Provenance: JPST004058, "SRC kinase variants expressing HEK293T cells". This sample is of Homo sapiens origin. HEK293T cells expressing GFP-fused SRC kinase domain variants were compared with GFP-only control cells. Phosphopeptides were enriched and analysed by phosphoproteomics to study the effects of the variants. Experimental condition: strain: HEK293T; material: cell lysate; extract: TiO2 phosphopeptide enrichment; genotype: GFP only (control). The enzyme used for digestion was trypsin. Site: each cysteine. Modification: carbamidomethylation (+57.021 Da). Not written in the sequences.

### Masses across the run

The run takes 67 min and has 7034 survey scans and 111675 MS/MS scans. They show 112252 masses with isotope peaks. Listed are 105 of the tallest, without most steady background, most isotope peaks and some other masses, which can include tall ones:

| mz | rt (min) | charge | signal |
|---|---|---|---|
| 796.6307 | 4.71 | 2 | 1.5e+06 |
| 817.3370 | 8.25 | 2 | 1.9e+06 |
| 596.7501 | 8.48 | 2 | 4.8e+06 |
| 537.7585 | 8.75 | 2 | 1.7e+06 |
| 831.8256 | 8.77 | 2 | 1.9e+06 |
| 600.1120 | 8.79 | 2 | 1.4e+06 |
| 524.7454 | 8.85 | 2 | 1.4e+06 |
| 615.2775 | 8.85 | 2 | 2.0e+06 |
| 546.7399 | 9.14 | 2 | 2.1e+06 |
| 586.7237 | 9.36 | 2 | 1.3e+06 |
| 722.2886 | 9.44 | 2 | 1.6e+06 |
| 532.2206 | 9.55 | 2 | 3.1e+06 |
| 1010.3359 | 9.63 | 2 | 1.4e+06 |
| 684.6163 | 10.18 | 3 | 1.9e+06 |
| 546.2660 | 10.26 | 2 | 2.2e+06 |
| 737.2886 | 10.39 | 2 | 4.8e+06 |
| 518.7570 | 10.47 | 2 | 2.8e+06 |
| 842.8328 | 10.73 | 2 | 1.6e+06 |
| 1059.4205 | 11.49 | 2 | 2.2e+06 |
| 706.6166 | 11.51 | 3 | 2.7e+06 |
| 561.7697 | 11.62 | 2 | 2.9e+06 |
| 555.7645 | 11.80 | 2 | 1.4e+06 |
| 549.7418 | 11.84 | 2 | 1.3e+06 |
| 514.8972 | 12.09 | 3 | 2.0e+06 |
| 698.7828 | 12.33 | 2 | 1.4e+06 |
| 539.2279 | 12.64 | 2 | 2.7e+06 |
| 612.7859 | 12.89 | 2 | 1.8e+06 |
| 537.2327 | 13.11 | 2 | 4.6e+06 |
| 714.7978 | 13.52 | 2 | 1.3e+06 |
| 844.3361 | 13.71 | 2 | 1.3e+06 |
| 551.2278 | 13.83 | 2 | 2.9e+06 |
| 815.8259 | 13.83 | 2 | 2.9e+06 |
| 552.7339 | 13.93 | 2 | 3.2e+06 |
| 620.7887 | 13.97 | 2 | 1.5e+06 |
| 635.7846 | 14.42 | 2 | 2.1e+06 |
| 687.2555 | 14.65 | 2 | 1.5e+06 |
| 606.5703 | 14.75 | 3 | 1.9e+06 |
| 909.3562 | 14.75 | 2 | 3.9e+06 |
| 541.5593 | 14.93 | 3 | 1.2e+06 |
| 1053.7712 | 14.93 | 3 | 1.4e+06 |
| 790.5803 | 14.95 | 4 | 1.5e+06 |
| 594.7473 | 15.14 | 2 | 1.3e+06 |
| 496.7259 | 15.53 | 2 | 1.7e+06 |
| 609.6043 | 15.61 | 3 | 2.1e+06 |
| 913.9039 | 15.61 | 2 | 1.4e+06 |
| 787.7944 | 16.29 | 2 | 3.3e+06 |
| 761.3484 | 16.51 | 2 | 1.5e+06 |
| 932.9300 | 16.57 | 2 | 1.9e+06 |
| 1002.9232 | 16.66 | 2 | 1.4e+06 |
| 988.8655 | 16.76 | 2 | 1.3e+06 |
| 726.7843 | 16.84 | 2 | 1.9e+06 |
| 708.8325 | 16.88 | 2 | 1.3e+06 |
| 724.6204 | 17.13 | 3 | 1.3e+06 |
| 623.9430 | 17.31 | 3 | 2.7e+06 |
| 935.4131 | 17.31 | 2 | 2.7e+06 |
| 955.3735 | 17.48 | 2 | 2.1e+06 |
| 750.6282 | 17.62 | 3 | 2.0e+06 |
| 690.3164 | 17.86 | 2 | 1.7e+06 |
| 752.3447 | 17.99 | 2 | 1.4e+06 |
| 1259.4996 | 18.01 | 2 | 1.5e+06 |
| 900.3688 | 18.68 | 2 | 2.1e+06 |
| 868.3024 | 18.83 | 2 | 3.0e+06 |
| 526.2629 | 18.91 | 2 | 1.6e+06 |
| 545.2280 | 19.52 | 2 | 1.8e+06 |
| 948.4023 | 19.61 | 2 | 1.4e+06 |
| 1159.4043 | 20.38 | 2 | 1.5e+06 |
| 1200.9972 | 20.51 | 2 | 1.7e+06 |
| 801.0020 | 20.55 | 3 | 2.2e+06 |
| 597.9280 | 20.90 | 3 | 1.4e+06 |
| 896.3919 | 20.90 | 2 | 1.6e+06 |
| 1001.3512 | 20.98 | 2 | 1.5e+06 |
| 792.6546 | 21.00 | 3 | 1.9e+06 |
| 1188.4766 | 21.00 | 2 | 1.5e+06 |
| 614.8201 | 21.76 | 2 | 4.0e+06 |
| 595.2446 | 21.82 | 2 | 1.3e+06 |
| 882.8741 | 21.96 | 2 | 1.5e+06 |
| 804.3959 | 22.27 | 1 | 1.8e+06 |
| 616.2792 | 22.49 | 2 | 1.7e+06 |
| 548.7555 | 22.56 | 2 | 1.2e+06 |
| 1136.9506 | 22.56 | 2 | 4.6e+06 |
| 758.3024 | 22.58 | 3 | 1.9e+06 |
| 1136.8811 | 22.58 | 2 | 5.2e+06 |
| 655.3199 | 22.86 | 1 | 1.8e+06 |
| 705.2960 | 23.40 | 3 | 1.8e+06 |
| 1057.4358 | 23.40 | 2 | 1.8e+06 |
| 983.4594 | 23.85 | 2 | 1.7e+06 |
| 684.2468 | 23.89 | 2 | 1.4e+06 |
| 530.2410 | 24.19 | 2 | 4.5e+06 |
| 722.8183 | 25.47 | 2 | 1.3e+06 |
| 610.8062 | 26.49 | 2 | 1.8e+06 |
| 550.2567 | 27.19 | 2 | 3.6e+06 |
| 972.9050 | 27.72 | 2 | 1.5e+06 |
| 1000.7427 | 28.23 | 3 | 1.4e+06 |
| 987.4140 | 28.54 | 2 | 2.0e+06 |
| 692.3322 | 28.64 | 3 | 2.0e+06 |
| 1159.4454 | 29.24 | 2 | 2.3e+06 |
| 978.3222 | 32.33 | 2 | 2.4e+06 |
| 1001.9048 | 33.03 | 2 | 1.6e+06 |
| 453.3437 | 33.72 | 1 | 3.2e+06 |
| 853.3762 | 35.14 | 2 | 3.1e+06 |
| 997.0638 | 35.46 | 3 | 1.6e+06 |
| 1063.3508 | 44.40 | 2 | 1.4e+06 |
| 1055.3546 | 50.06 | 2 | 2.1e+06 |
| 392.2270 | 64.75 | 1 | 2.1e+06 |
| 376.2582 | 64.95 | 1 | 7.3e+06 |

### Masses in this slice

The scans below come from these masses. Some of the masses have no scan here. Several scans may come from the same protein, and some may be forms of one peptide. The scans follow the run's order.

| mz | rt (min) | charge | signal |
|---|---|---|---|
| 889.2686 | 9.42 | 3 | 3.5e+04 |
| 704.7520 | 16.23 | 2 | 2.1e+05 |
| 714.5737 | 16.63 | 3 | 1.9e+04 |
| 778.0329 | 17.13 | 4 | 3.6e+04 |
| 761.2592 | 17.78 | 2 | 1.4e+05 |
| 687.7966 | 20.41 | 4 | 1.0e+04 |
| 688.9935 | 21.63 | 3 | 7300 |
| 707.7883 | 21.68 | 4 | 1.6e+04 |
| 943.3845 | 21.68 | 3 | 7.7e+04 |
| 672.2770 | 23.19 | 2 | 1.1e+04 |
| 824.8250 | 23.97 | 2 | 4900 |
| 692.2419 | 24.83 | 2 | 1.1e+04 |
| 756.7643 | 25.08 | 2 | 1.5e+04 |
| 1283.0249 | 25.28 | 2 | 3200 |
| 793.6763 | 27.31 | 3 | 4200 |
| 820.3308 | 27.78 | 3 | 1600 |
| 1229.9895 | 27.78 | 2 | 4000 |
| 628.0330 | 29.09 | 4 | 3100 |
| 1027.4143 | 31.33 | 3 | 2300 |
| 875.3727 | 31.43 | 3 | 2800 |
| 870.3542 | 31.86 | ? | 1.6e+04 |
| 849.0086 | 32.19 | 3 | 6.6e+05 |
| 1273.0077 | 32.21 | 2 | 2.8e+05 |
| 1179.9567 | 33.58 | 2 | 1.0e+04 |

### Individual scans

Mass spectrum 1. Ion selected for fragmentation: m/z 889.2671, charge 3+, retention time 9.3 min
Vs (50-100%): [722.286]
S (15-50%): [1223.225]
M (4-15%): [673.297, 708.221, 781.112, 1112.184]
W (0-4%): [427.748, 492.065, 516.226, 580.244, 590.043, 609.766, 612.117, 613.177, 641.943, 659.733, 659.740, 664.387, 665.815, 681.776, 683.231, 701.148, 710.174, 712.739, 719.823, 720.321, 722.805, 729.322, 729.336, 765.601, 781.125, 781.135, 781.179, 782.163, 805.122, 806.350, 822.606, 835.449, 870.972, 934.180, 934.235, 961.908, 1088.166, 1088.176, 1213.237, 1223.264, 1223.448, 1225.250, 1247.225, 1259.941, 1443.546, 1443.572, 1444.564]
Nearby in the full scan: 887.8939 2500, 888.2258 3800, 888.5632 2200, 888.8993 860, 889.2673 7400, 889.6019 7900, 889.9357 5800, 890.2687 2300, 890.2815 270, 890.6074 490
Fragment annotation: -
Assignment: unidentified

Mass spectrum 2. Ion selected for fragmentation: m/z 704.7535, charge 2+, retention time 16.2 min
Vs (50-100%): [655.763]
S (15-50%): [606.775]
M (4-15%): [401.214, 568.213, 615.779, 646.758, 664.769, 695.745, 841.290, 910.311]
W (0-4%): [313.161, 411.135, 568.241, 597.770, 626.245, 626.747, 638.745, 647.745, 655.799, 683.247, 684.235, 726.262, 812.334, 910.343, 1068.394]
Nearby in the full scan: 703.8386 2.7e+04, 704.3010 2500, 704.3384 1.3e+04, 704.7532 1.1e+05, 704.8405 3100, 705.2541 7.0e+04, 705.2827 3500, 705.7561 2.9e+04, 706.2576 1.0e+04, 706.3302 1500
Fragment annotation: {"y3": 401.21, "y4": 568.21, "y5": 683.25, "b3": 411.14, "b5": 726.26, "b6": 841.29, "b3-H3PO4": 313.16, "b7-H3PO4": 910.31, "prec-H3PO4²⁺": 655.76, "prec-H2O²⁺": 695.75}
Assignment: S[+79.9663]RSWEDS[+79.9663]PER
Match confidence: weak, 50%
Could also be: SRS[+79.9663]WEDS[+79.9663]PER (weak, 40%)

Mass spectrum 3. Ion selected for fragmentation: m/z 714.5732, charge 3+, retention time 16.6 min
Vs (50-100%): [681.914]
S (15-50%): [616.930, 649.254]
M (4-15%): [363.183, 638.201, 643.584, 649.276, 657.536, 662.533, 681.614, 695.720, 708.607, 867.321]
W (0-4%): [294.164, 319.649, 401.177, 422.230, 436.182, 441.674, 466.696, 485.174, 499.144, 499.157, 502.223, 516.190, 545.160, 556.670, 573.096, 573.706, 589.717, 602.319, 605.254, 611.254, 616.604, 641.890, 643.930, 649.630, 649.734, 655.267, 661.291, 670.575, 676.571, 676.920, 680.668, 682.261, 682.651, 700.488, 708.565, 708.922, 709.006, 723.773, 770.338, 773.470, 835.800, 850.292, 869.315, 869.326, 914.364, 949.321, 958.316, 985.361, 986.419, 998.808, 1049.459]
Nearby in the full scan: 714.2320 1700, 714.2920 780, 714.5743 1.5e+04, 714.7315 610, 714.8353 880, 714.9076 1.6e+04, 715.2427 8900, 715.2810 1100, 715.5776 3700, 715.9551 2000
Fragment annotation: {"y3": 363.18, "y7²⁺": 499.16, "y8²⁺": 556.67, "y9²⁺": 638.20, "y10²⁺": 695.72, "b2": 294.16, "b3": 422.23, "b6": 867.32, "b6-NH3": 850.29, "b14-H3PO4²⁺": 949.32, "prec-H3PO4³⁺": 681.91, "prec-H2O³⁺": 708.57}
Assignment: RHQY[+79.9663]SDYDY[+79.9663]HSS[+79.9663]SEK
Match confidence: very weak, 20%
Could also be: RHQY[+79.9663]SDYDY[+79.9663]HS[+79.9663]SSEK (very weak, 15%); RHQY[+79.9663]SDYDYHS[+79.9663]S[+79.9663]SEK (very weak, 10%); RHQYS[+79.9663]DYDY[+79.9663]HSS[+79.9663]SEK (very weak, 10%); something else (weak, 45%)

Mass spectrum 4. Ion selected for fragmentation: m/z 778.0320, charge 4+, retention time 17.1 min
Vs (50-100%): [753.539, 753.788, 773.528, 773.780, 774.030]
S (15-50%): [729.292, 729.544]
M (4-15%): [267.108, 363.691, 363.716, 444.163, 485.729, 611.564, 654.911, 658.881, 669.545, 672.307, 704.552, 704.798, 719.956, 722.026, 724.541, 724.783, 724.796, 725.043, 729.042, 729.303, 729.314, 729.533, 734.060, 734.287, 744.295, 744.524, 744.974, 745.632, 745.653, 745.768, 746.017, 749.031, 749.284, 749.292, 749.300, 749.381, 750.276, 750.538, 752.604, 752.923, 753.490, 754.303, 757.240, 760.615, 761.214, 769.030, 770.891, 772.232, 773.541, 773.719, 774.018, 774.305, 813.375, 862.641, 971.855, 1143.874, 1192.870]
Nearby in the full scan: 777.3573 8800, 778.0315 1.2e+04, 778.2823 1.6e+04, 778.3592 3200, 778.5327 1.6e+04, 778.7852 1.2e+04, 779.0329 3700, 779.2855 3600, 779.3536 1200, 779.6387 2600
Fragment annotation: -
Assignment: unassigned

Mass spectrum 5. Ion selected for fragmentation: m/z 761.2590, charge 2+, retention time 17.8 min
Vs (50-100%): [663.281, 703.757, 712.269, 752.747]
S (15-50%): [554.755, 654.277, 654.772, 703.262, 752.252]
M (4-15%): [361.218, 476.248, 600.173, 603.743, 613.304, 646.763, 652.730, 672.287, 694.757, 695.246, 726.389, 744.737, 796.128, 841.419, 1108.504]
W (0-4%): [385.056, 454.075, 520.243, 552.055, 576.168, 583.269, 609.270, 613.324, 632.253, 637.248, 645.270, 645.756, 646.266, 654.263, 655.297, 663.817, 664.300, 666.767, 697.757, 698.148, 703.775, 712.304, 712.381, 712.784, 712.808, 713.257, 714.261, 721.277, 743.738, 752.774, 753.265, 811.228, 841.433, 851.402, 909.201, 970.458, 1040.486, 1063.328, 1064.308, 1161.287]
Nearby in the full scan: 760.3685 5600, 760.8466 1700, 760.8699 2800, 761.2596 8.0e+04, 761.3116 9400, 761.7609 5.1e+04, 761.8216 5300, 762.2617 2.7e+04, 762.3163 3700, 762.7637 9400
Fragment annotation: {"y3": 361.22, "y4": 476.25, "y5": 613.30, "y6": 726.39, "y7": 841.42, "y8": 970.46, "y10²⁺": 652.73, "b3": 385.06, "b4": 552.06, "b6": 796.13, "b7": 909.20, "b9": 1161.29, "y9-H3PO4²⁺": 520.24, "y10-H3PO4²⁺": 603.74, "y11-H3PO4²⁺": 632.25, "b4-H3PO4": 454.08, "b6-H3PO4": 698.15, "b7-H3PO4": 811.23, "b9-H3PO4": 1063.33, "prec-H3PO4²⁺": 712.27, "prec-H2O²⁺": 752.25, "prec-NH3²⁺": 752.75}
Assignment: CGS[+79.9663]S[+79.9663]EDLHDSVR
Match confidence: very strong, 99%

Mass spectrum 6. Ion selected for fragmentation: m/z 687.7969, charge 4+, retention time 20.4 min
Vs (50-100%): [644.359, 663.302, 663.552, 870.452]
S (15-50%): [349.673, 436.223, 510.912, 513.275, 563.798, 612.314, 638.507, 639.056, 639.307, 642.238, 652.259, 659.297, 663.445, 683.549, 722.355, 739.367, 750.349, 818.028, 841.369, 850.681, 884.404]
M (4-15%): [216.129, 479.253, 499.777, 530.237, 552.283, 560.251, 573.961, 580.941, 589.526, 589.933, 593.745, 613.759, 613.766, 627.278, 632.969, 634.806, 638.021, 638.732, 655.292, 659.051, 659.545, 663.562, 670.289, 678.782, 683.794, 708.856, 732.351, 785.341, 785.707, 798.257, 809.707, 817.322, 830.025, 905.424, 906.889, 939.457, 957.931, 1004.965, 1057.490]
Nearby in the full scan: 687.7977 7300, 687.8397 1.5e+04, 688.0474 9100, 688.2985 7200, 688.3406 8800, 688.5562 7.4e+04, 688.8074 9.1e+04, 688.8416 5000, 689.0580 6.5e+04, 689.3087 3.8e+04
Fragment annotation: {"y6": 644.36, "y8": 870.45, "y9²⁺": 499.78, "y11²⁺": 563.80, "y14²⁺": 722.36, "y17²⁺": 905.42, "y12-H2O²⁺": 612.31, "b7-H3PO4": 639.31, "b9-H3PO4": 841.37, "prec-H3PO4⁴⁺": 663.30, "prec-NH3⁴⁺": 683.55, "prec-H3PO4⁴⁺+i": 663.55, "prec-NH3⁴⁺+i": 683.79}
Assignment: KAPSAS[+79.9663]DSDS[+79.9663]KADSDGAKPEPVAMAR
Match confidence: very weak, 25%
Could also be: KAPS[+79.9663]ASDSDS[+79.9663]KADSDGAKPEPVAMAR (very weak, 25%); KAPSASDS[+79.9663]DS[+79.9663]KADSDGAKPEPVAMAR (very weak, 10%); KAPSAS[+79.9663]DSDSKADS[+79.9663]DGAKPEPVAMAR (very weak, 10%); something else (very weak, 30%)

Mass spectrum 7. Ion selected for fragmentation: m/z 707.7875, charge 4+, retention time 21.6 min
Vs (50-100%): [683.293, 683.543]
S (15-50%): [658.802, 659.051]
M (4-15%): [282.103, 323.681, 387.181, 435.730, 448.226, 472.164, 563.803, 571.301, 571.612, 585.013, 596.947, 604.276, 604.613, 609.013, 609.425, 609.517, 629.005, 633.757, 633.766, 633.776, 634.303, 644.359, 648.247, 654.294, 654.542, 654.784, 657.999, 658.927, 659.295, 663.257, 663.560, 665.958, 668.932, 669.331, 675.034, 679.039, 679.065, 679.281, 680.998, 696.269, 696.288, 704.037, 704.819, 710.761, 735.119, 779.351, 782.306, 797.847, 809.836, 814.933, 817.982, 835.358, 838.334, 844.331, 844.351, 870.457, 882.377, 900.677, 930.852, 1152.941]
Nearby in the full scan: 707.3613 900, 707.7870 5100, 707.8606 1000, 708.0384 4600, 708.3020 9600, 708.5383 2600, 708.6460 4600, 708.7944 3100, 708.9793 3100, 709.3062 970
Fragment annotation: -
Assignment: no reliable match

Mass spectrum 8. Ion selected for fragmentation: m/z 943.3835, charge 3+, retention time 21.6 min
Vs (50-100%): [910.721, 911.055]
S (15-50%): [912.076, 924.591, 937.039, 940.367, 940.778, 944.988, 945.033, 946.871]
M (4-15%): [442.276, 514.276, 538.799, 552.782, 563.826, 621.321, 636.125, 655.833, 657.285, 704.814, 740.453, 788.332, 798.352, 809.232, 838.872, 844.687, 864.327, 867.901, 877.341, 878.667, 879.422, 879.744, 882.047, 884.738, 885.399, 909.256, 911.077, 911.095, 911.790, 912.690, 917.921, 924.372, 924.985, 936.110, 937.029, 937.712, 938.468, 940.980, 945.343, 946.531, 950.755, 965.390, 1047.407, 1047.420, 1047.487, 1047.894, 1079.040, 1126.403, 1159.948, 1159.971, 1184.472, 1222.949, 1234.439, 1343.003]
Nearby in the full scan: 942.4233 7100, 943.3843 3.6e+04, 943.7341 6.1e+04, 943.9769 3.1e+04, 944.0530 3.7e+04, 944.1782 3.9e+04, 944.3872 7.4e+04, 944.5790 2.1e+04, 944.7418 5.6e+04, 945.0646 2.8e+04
Fragment annotation: {"y12²⁺": 621.32, "y13²⁺": 704.81, "y22²⁺": 1222.95, "b11": 1234.44, "y13-H3PO4²⁺": 655.83, "prec-H3PO4³⁺": 910.72, "prec-NH3³⁺": 937.71, "prec-H3PO4³⁺+i": 911.06}
Assignment: KAPSAS[+79.9663]DS[+79.9663]DSKADS[+79.9663]DGAKPEPVAMAR
Match confidence: very weak, 5%
Could also be: KAPSAS[+79.9663]DSDS[+79.9663]KADS[+79.9663]DGAKPEPVAMAR (very weak, 5%); KAPS[+79.9663]ASDS[+79.9663]DSKADS[+79.9663]DGAKPEPVAMAR (very weak, 5%); KAPSASDS[+79.9663]DS[+79.9663]KADS[+79.9663]DGAKPEPVAMAR (very weak, 5%); something else (moderate, 80%)

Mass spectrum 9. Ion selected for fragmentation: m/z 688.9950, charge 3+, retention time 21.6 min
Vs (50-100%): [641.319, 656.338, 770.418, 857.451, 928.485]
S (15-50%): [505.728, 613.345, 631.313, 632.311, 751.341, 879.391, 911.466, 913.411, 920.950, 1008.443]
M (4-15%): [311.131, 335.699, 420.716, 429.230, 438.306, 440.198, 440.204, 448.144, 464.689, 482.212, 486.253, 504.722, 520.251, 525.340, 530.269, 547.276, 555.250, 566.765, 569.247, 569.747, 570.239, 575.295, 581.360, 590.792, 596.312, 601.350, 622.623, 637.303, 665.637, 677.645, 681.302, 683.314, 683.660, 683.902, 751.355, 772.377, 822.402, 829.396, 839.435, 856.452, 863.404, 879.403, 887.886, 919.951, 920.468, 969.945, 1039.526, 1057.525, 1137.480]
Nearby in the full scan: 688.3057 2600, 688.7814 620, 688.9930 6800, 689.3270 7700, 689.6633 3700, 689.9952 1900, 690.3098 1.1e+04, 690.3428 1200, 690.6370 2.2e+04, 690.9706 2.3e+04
Fragment annotation: {"y7": 770.42, "y8": 857.45, "y8²⁺": 429.23, "y9": 928.49, "y10": 1057.53, "b5": 637.30, "b6": 751.34, "b7": 879.40, "b7²⁺": 440.20, "b8": 1008.44, "b8²⁺": 504.72, "b9": 1137.48, "b9²⁺": 569.25, "y8-H2O": 839.44, "y8-NH3²⁺": 420.72, "y9-NH3": 911.47, "y16-H3PO4²⁺": 863.40, "y17-H3PO4²⁺": 919.95, "b9-H3PO4²⁺": 520.25, "prec-H3PO4³⁺": 656.34, "prec-NH3³⁺": 683.31, "b9²⁺+i": 569.75}
Assignment: KLS[+79.9663]DINQEEASGTSLHQK
Match confidence: very strong, 99%

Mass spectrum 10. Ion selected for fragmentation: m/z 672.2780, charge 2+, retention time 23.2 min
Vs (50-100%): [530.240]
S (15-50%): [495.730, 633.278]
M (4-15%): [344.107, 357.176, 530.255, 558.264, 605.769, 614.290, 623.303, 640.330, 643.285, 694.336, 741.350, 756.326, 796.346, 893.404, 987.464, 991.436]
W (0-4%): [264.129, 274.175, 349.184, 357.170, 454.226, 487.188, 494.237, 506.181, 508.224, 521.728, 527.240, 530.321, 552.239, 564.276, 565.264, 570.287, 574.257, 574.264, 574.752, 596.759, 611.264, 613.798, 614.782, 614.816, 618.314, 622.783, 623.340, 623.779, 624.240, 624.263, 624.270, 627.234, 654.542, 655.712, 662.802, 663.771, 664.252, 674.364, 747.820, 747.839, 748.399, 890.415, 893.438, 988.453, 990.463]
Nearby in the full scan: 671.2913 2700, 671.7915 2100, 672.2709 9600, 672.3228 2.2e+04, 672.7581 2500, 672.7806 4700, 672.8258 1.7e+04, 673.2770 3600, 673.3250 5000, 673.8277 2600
Fragment annotation: {"y3": 349.18, "y5": 611.26, "y7": 796.35, "y8": 893.40, "y9": 990.46, "y9²⁺": 495.73, "y10-H3PO4²⁺": 530.24, "b6-H3PO4": 564.28, "prec-NH3²⁺": 663.77}
Assignment: VSS[+79.9663]PPNAMMSSR
Match confidence: strong, 90%
Could also be: VS[+79.9663]SPPNAMMSSR (very weak, 5%)

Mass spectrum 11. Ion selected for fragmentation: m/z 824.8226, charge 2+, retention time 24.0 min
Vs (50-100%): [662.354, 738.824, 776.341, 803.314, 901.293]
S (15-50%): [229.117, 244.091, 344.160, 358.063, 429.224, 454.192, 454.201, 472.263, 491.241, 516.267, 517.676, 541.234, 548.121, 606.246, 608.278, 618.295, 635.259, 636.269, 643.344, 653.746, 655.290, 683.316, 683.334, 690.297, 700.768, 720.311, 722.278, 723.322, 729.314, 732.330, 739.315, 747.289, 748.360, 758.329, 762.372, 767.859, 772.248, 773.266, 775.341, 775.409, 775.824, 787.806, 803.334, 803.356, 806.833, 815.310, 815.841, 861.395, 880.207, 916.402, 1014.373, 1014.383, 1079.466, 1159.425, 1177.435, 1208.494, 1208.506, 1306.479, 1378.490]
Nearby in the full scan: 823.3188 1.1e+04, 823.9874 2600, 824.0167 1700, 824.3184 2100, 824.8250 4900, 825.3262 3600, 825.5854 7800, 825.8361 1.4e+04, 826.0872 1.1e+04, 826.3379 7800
Fragment annotation: {"y3": 358.06, "y6": 772.25, "y7": 901.29, "y8": 1014.37, "y9": 1177.44, "y10": 1306.48, "y10²⁺": 653.75, "b2": 244.09, "b5": 635.26, "b6": 748.36, "y7-H3PO4": 803.31, "y8-H3PO4": 916.40, "y9-H3PO4": 1079.47, "y9-H2O": 1159.43, "y10-H3PO4": 1208.51, "b4-H2O": 454.19, "prec-H3PO4²⁺": 775.82}
Assignment: ENVEYIEREES[+79.9663]DG
Match confidence: very strong, 99%

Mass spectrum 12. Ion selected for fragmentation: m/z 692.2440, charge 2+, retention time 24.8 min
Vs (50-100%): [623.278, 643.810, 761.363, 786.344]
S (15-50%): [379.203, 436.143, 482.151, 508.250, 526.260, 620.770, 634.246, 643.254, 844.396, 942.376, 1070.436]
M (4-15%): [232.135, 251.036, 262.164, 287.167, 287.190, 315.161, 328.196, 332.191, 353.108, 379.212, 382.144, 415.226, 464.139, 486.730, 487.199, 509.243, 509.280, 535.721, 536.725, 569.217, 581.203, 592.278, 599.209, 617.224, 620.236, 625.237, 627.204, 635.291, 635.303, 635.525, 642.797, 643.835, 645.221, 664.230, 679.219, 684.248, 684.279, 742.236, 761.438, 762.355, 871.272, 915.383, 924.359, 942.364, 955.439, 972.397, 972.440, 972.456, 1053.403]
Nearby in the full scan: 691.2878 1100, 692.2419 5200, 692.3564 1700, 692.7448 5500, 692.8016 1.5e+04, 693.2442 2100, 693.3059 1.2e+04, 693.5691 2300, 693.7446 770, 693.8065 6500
Fragment annotation: {"y3": 379.21, "y4": 508.25, "y5": 623.28, "y6": 786.34, "y7": 915.38, "y8": 972.40, "prec-H3PO4²⁺": 643.25}
Assignment: ES[+79.9663]DGEYDEFGR
Match confidence: very strong, 99%

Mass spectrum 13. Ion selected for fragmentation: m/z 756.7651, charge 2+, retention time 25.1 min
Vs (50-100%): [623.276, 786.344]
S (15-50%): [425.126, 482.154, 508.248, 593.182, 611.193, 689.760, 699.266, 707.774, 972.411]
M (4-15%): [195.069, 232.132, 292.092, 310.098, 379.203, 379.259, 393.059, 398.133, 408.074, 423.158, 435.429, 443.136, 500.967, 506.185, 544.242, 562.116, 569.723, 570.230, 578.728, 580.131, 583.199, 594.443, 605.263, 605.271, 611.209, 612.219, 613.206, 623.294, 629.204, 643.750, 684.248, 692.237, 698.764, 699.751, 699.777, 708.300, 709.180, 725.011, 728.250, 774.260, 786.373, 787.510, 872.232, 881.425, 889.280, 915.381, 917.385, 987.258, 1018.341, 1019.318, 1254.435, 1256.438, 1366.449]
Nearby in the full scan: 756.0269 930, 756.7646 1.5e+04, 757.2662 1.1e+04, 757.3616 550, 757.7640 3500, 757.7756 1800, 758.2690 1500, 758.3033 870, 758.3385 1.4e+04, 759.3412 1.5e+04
Against scan 12, this peptide measures about 129.04 Da heavier. The peaks in common include that scan's y3, y4, y5, y6, y7 and y8.
Fragment annotation: {"y3": 379.20, "y4": 508.25, "y5": 623.28, "y6": 786.34, "y7": 915.38, "y8": 972.41, "y10": 1254.44, "y11²⁺": 692.24, "y5-H2O": 605.27, "y10-H3PO4²⁺": 578.73, "y11-NH3": 1366.45, "b3-H2O": 408.07, "b4-H3PO4": 443.14, "b5-H2O": 580.13, "b6-H3PO4": 629.20, "b6-H2O": 709.18, "b7-H2O": 872.23, "b8-H2O": 987.26, "prec-H3PO4²⁺": 707.77}
Assignment: EES[+79.9663]DGEYDEFGR
Match confidence: very strong, 99%

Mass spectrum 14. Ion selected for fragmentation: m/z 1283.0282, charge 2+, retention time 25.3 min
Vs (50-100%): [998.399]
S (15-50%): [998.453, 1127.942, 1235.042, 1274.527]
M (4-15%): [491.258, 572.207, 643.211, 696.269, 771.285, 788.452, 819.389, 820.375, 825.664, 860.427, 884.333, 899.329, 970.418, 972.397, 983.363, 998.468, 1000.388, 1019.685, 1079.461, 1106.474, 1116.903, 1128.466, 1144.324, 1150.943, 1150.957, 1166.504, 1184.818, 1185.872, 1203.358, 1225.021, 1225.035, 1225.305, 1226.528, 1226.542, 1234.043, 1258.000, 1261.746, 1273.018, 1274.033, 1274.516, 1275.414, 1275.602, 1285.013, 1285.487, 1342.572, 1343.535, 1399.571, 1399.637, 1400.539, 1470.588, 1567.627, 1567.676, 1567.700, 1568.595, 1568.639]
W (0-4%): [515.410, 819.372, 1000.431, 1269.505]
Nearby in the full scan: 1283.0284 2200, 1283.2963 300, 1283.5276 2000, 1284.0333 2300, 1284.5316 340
Fragment annotation: {"y7": 819.37, "y8": 1000.39, "y13": 1399.57, "y14": 1470.59, "y15": 1567.68, "b6": 643.21, "b7": 771.29, "b8": 899.33, "b9": 998.40, "b11": 1166.50, "y8-NH3": 983.36, "prec-H3PO4²⁺": 1234.04, "prec-H2O²⁺": 1274.03, "prec-NH3²⁺": 1274.52, "prec-H2O²⁺+i": 1274.53}
Assignment: [-17.0265]-QENCGAQQVPAGPGTST[+79.9663]PPSS[+79.9663]PVR
Match confidence: moderate, 65%
Could also be: [-17.0265]-QENCGAQQVPAGPGTST[+79.9663]PPS[+79.9663]SPVR (very weak, 15%); [-17.0265]-QENCGAQQVPAGPGTSTPPS[+79.9663]S[+79.9663]PVR (very weak, 5%); something else (very weak, 15%)

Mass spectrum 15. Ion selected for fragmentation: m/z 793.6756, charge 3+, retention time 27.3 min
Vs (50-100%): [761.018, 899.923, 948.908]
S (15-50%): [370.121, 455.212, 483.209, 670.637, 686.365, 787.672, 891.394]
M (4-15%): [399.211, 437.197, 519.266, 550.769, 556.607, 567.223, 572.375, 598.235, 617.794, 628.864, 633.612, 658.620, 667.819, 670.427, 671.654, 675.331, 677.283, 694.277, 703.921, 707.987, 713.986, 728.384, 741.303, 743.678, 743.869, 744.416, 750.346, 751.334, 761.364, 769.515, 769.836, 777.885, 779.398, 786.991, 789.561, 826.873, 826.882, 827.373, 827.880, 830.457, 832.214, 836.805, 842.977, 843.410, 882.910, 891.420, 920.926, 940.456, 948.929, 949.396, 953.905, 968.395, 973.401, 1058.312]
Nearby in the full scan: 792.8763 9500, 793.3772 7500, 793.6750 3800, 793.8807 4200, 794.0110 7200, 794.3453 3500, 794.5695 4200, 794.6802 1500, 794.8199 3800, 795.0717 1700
Fragment annotation: {"y5": 572.38, "y14²⁺": 826.87, "y15²⁺": 891.39, "y16²⁺": 948.91, "y17³⁺": 670.64, "b3": 370.12, "b4": 483.21, "b5": 598.24, "y14-H3PO4²⁺": 777.89, "y16-H3PO4²⁺": 899.92, "a4": 455.21, "prec-H3PO4³⁺": 761.02, "prec-H2O³⁺": 787.67, "y14²⁺+i": 827.37, "y14²⁺+2i": 827.88}
Assignment: [-17.0265]-QEEIDES[+79.9663]DDDLDDKPSPIKK
Match confidence: moderate, 70%
Could also be: [-17.0265]-QEEIDESDDDLDDKPS[+79.9663]PIKK (very weak, 20%)

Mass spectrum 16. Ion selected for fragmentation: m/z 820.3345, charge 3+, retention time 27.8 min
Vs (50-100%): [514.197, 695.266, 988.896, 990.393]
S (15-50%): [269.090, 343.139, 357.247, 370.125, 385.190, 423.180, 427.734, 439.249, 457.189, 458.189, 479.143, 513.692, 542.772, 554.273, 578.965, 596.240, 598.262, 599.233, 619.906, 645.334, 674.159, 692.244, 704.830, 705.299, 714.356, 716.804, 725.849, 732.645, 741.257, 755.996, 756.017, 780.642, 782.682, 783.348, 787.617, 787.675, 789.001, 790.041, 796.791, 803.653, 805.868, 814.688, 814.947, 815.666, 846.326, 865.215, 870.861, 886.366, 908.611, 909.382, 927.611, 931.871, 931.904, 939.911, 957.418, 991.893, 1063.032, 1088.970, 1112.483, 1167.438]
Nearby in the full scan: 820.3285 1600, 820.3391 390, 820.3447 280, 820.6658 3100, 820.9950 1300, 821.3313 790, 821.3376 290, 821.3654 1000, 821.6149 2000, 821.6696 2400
Fragment annotation: {"y7²⁺": 439.25, "y9²⁺": 554.27, "y12²⁺": 725.85, "y13²⁺": 783.35, "y16²⁺": 988.90, "b3": 370.13, "y16-H3PO4²⁺": 939.91, "prec-H3PO4³⁺": 787.68}
Assignment: [-17.0265]-QEEIDES[+79.9663]DDDLDDKPS[+79.9663]PIKK
Match confidence: strong, 90%

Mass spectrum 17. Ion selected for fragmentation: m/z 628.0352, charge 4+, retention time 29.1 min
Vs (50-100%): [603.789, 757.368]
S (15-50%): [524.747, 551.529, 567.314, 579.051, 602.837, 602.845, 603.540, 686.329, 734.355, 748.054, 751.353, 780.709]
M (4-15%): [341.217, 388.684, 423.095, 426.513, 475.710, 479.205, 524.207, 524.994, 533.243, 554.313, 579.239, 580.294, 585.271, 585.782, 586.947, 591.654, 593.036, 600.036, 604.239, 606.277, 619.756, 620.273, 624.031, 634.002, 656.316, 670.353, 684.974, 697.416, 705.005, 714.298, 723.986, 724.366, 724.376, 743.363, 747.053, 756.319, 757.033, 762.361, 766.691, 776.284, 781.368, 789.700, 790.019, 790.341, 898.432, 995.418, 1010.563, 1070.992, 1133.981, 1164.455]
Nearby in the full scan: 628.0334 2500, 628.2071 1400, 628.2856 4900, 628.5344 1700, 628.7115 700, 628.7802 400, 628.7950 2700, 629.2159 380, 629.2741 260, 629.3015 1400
Fragment annotation: {"y3": 341.22, "y5": 567.31, "y9": 1010.56, "y10²⁺": 554.31, "y11²⁺": 602.84, "y12²⁺": 686.33, "y13²⁺": 743.36, "y18³⁺": 705.01, "y13-H2O²⁺": 734.36, "b11-H3PO4²⁺": 604.24, "prec-H3PO4⁴⁺": 603.54, "internal PAFKPE": 670.35, "prec-H3PO4⁴⁺+i": 603.79}
Assignment: AASS[+79.9663]DQLRDNS[+79.9663]PPPAFKPEPPK
Match confidence: weak, 50%
Could also be: AAS[+79.9663]SDQLRDNS[+79.9663]PPPAFKPEPPK (very weak, 35%); something else (very weak, 15%)

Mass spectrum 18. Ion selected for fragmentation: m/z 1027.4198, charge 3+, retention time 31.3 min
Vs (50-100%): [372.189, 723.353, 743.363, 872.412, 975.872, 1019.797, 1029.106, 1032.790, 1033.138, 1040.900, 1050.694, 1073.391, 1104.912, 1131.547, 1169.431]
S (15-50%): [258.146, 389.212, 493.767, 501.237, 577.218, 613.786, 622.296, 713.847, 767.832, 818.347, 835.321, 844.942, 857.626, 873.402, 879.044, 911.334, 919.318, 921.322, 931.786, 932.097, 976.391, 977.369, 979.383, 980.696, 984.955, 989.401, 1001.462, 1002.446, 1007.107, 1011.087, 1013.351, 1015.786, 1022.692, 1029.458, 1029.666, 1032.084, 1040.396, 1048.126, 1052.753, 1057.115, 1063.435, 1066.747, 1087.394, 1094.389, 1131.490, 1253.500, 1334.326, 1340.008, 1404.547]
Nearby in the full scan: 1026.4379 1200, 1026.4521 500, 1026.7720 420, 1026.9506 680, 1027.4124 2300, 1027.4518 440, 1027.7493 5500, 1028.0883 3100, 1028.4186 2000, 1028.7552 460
Fragment annotation: {"y3": 389.21, "y6": 743.36, "y6²⁺": 372.19, "y7": 872.41, "y8": 1001.46, "y8²⁺": 501.24, "y10²⁺": 622.30, "y2-NH3": 258.15, "y10-NH3²⁺": 613.79, "y12-NH3²⁺": 713.85}
Assignment: S[+79.9663]ISCEEATCSDTSESILEEEPQENQK
Match confidence: very weak, 30%
Could also be: SISCEEATCSDTSES[+79.9663]ILEEEPQENQK (very weak, 10%); SIS[+79.9663]CEEATCSDTSESILEEEPQENQK (very weak, 10%); something else (weak, 50%)

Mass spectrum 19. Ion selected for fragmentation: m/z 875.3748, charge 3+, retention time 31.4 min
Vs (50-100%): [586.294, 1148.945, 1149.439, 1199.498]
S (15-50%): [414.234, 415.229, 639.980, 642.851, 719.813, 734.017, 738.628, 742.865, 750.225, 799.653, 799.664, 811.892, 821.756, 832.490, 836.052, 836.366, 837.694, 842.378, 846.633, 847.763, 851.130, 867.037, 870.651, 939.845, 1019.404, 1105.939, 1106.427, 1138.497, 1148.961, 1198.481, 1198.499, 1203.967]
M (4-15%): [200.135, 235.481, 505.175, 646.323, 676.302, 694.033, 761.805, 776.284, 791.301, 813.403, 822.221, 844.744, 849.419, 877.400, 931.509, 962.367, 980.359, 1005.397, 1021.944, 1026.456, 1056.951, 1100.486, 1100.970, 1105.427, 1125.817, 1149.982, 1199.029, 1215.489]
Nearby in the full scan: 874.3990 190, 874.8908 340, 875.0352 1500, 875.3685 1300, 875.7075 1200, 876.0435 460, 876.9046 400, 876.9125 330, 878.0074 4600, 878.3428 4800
Fragment annotation: {"y6": 586.29, "y15²⁺": 939.85, "y18²⁺": 1105.43, "y19²⁺": 1148.95, "y20²⁺": 1198.48, "b4": 414.23, "b16²⁺": 1019.40, "prec-H3PO4³⁺": 842.38, "y19²⁺+i": 1149.44}
Assignment: NLVSPAYCT[+79.9663]QES[+79.9663]REEIPGGEAR as its M+1 isotope
Match confidence: very weak, 20%
Could also be: NLVSPAY[+79.9663]CTQES[+79.9663]REEIPGGEAR as its M+1 isotope (very weak, 10%); something else (moderate, 70%)

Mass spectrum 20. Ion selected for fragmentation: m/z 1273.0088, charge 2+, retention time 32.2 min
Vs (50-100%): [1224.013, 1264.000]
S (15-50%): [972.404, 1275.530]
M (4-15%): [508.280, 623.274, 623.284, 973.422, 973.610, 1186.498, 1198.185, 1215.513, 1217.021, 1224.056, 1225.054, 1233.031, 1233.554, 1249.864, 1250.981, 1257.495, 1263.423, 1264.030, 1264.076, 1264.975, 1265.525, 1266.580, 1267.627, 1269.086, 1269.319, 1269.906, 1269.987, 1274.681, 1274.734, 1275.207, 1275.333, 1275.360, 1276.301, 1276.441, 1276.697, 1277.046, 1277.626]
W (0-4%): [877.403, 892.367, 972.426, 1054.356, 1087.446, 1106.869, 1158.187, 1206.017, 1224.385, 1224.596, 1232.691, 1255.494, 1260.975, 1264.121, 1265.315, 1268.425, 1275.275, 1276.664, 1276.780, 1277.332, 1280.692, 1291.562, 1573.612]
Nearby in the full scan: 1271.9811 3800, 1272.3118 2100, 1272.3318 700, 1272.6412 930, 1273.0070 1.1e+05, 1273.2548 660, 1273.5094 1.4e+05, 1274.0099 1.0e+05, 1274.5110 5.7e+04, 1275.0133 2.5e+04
Fragment annotation: {"y5": 623.27, "y8": 972.40, "y9": 1087.45, "b7": 877.40, "b10": 1291.56, "b12": 1573.61, "prec-H3PO4²⁺": 1224.01, "prec-H2O²⁺": 1264.00}
Assignment: ENVEYIEREES[+79.9663]DGEYDEFGR
Match confidence: strong, 90%

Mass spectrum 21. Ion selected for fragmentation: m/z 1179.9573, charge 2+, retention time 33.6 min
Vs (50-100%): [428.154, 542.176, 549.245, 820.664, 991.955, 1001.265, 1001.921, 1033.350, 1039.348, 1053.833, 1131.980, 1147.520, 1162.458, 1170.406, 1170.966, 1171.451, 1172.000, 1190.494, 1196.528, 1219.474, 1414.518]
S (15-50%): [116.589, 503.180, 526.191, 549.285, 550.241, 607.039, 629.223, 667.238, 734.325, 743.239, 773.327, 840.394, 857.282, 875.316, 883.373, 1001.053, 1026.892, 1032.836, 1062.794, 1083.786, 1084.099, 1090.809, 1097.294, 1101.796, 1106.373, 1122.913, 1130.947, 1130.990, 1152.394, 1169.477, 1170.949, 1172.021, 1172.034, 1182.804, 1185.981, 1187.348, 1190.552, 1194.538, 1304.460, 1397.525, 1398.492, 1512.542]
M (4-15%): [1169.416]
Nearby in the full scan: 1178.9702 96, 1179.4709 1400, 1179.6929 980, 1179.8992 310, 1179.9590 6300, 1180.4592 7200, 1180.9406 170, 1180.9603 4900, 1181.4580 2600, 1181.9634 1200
Fragment annotation: -
Assignment: unknown

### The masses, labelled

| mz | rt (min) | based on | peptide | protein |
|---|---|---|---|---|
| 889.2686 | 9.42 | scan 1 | unknown | - |
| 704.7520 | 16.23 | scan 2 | S[+79.9663]RSWEDS[+79.9663]PER (site uncertain) | TJP2 |
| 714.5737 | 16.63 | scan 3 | RHQY[+79.9663]SDYDY[+79.9663]HSS[+79.9663]SEK (only a guess) | TJP2, if the peptide is right |
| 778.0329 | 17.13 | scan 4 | unknown | - |
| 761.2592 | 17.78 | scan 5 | CGS[+79.9663]S[+79.9663]EDLHDSVR | HDGFL2 |
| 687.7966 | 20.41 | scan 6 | KAPSAS[+79.9663]DSDS[+79.9663]KADSDGAKPEPVAMAR (only a guess) | HDGFL2, if the peptide is right |
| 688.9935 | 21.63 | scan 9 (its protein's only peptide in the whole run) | KLS[+79.9663]DINQEEASGTSLHQK | AASDH (rests on one peptide) |
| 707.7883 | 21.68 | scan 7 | unknown | - |
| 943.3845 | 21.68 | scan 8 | KAPSAS[+79.9663]DS[+79.9663]DSKADS[+79.9663]DGAKPEPVAMAR (only a guess) | HDGFL2, if the peptide is right |
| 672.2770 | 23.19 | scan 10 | VSS[+79.9663]PPNAMMSSR (site uncertain) | NCOA3 |
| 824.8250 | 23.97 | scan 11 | ENVEYIEREES[+79.9663]DG | ZRANB2 |
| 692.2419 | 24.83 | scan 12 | ES[+79.9663]DGEYDEFGR | ZRANB2 |
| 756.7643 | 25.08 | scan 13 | EES[+79.9663]DGEYDEFGR | ZRANB2 |
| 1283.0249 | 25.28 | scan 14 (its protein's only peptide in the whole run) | [-17.0265]-QENCGAQQVPAGPGTST[+79.9663]PPSS[+79.9663]PVR (site uncertain) | DUS3L (rests on one peptide) |
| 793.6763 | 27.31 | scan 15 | [-17.0265]-QEEIDES[+79.9663]DDDLDDKPSPIKK (site uncertain) | ASAP1 |
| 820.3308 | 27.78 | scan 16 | [-17.0265]-QEEIDES[+79.9663]DDDLDDKPS[+79.9663]PIKK | ASAP1 |
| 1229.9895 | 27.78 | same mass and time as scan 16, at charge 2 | [-17.0265]-QEEIDES[+79.9663]DDDLDDKPS[+79.9663]PIKK | ASAP1 |
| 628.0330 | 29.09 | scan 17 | AASS[+79.9663]DQLRDNS[+79.9663]PPPAFKPEPPK (site uncertain) | TJP2 |
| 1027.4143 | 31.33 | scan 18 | S[+79.9663]ISCEEATCSDTSESILEEEPQENQK (only a guess) | URI1, if the peptide is right |
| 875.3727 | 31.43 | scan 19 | NLVSPAYCT[+79.9663]QES[+79.9663]REEIPGGEAR as its M+1 isotope (only a guess) | TXLNG, if the peptide is right |
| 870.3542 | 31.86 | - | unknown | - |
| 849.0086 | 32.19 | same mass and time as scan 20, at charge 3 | ENVEYIEREES[+79.9663]DGEYDEFGR | ZRANB2 |
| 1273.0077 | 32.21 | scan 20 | ENVEYIEREES[+79.9663]DGEYDEFGR | ZRANB2 |
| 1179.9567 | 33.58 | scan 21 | unknown | - |

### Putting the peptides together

- Scans 2 and 17: 2 peptides of Tight junction protein 2 (TJP2, Q9UDY2). These scans cover residues 168-177 and 976-997 of its 1190 residues. Scan 3 may belong here too.
- Scans 11, 12, 13 and 20: 4 peptides of Zinc finger Ran-binding domain-containing protein 2 (ZRANB2, O95218). These scans cover residues 110-129 of its 330 residues.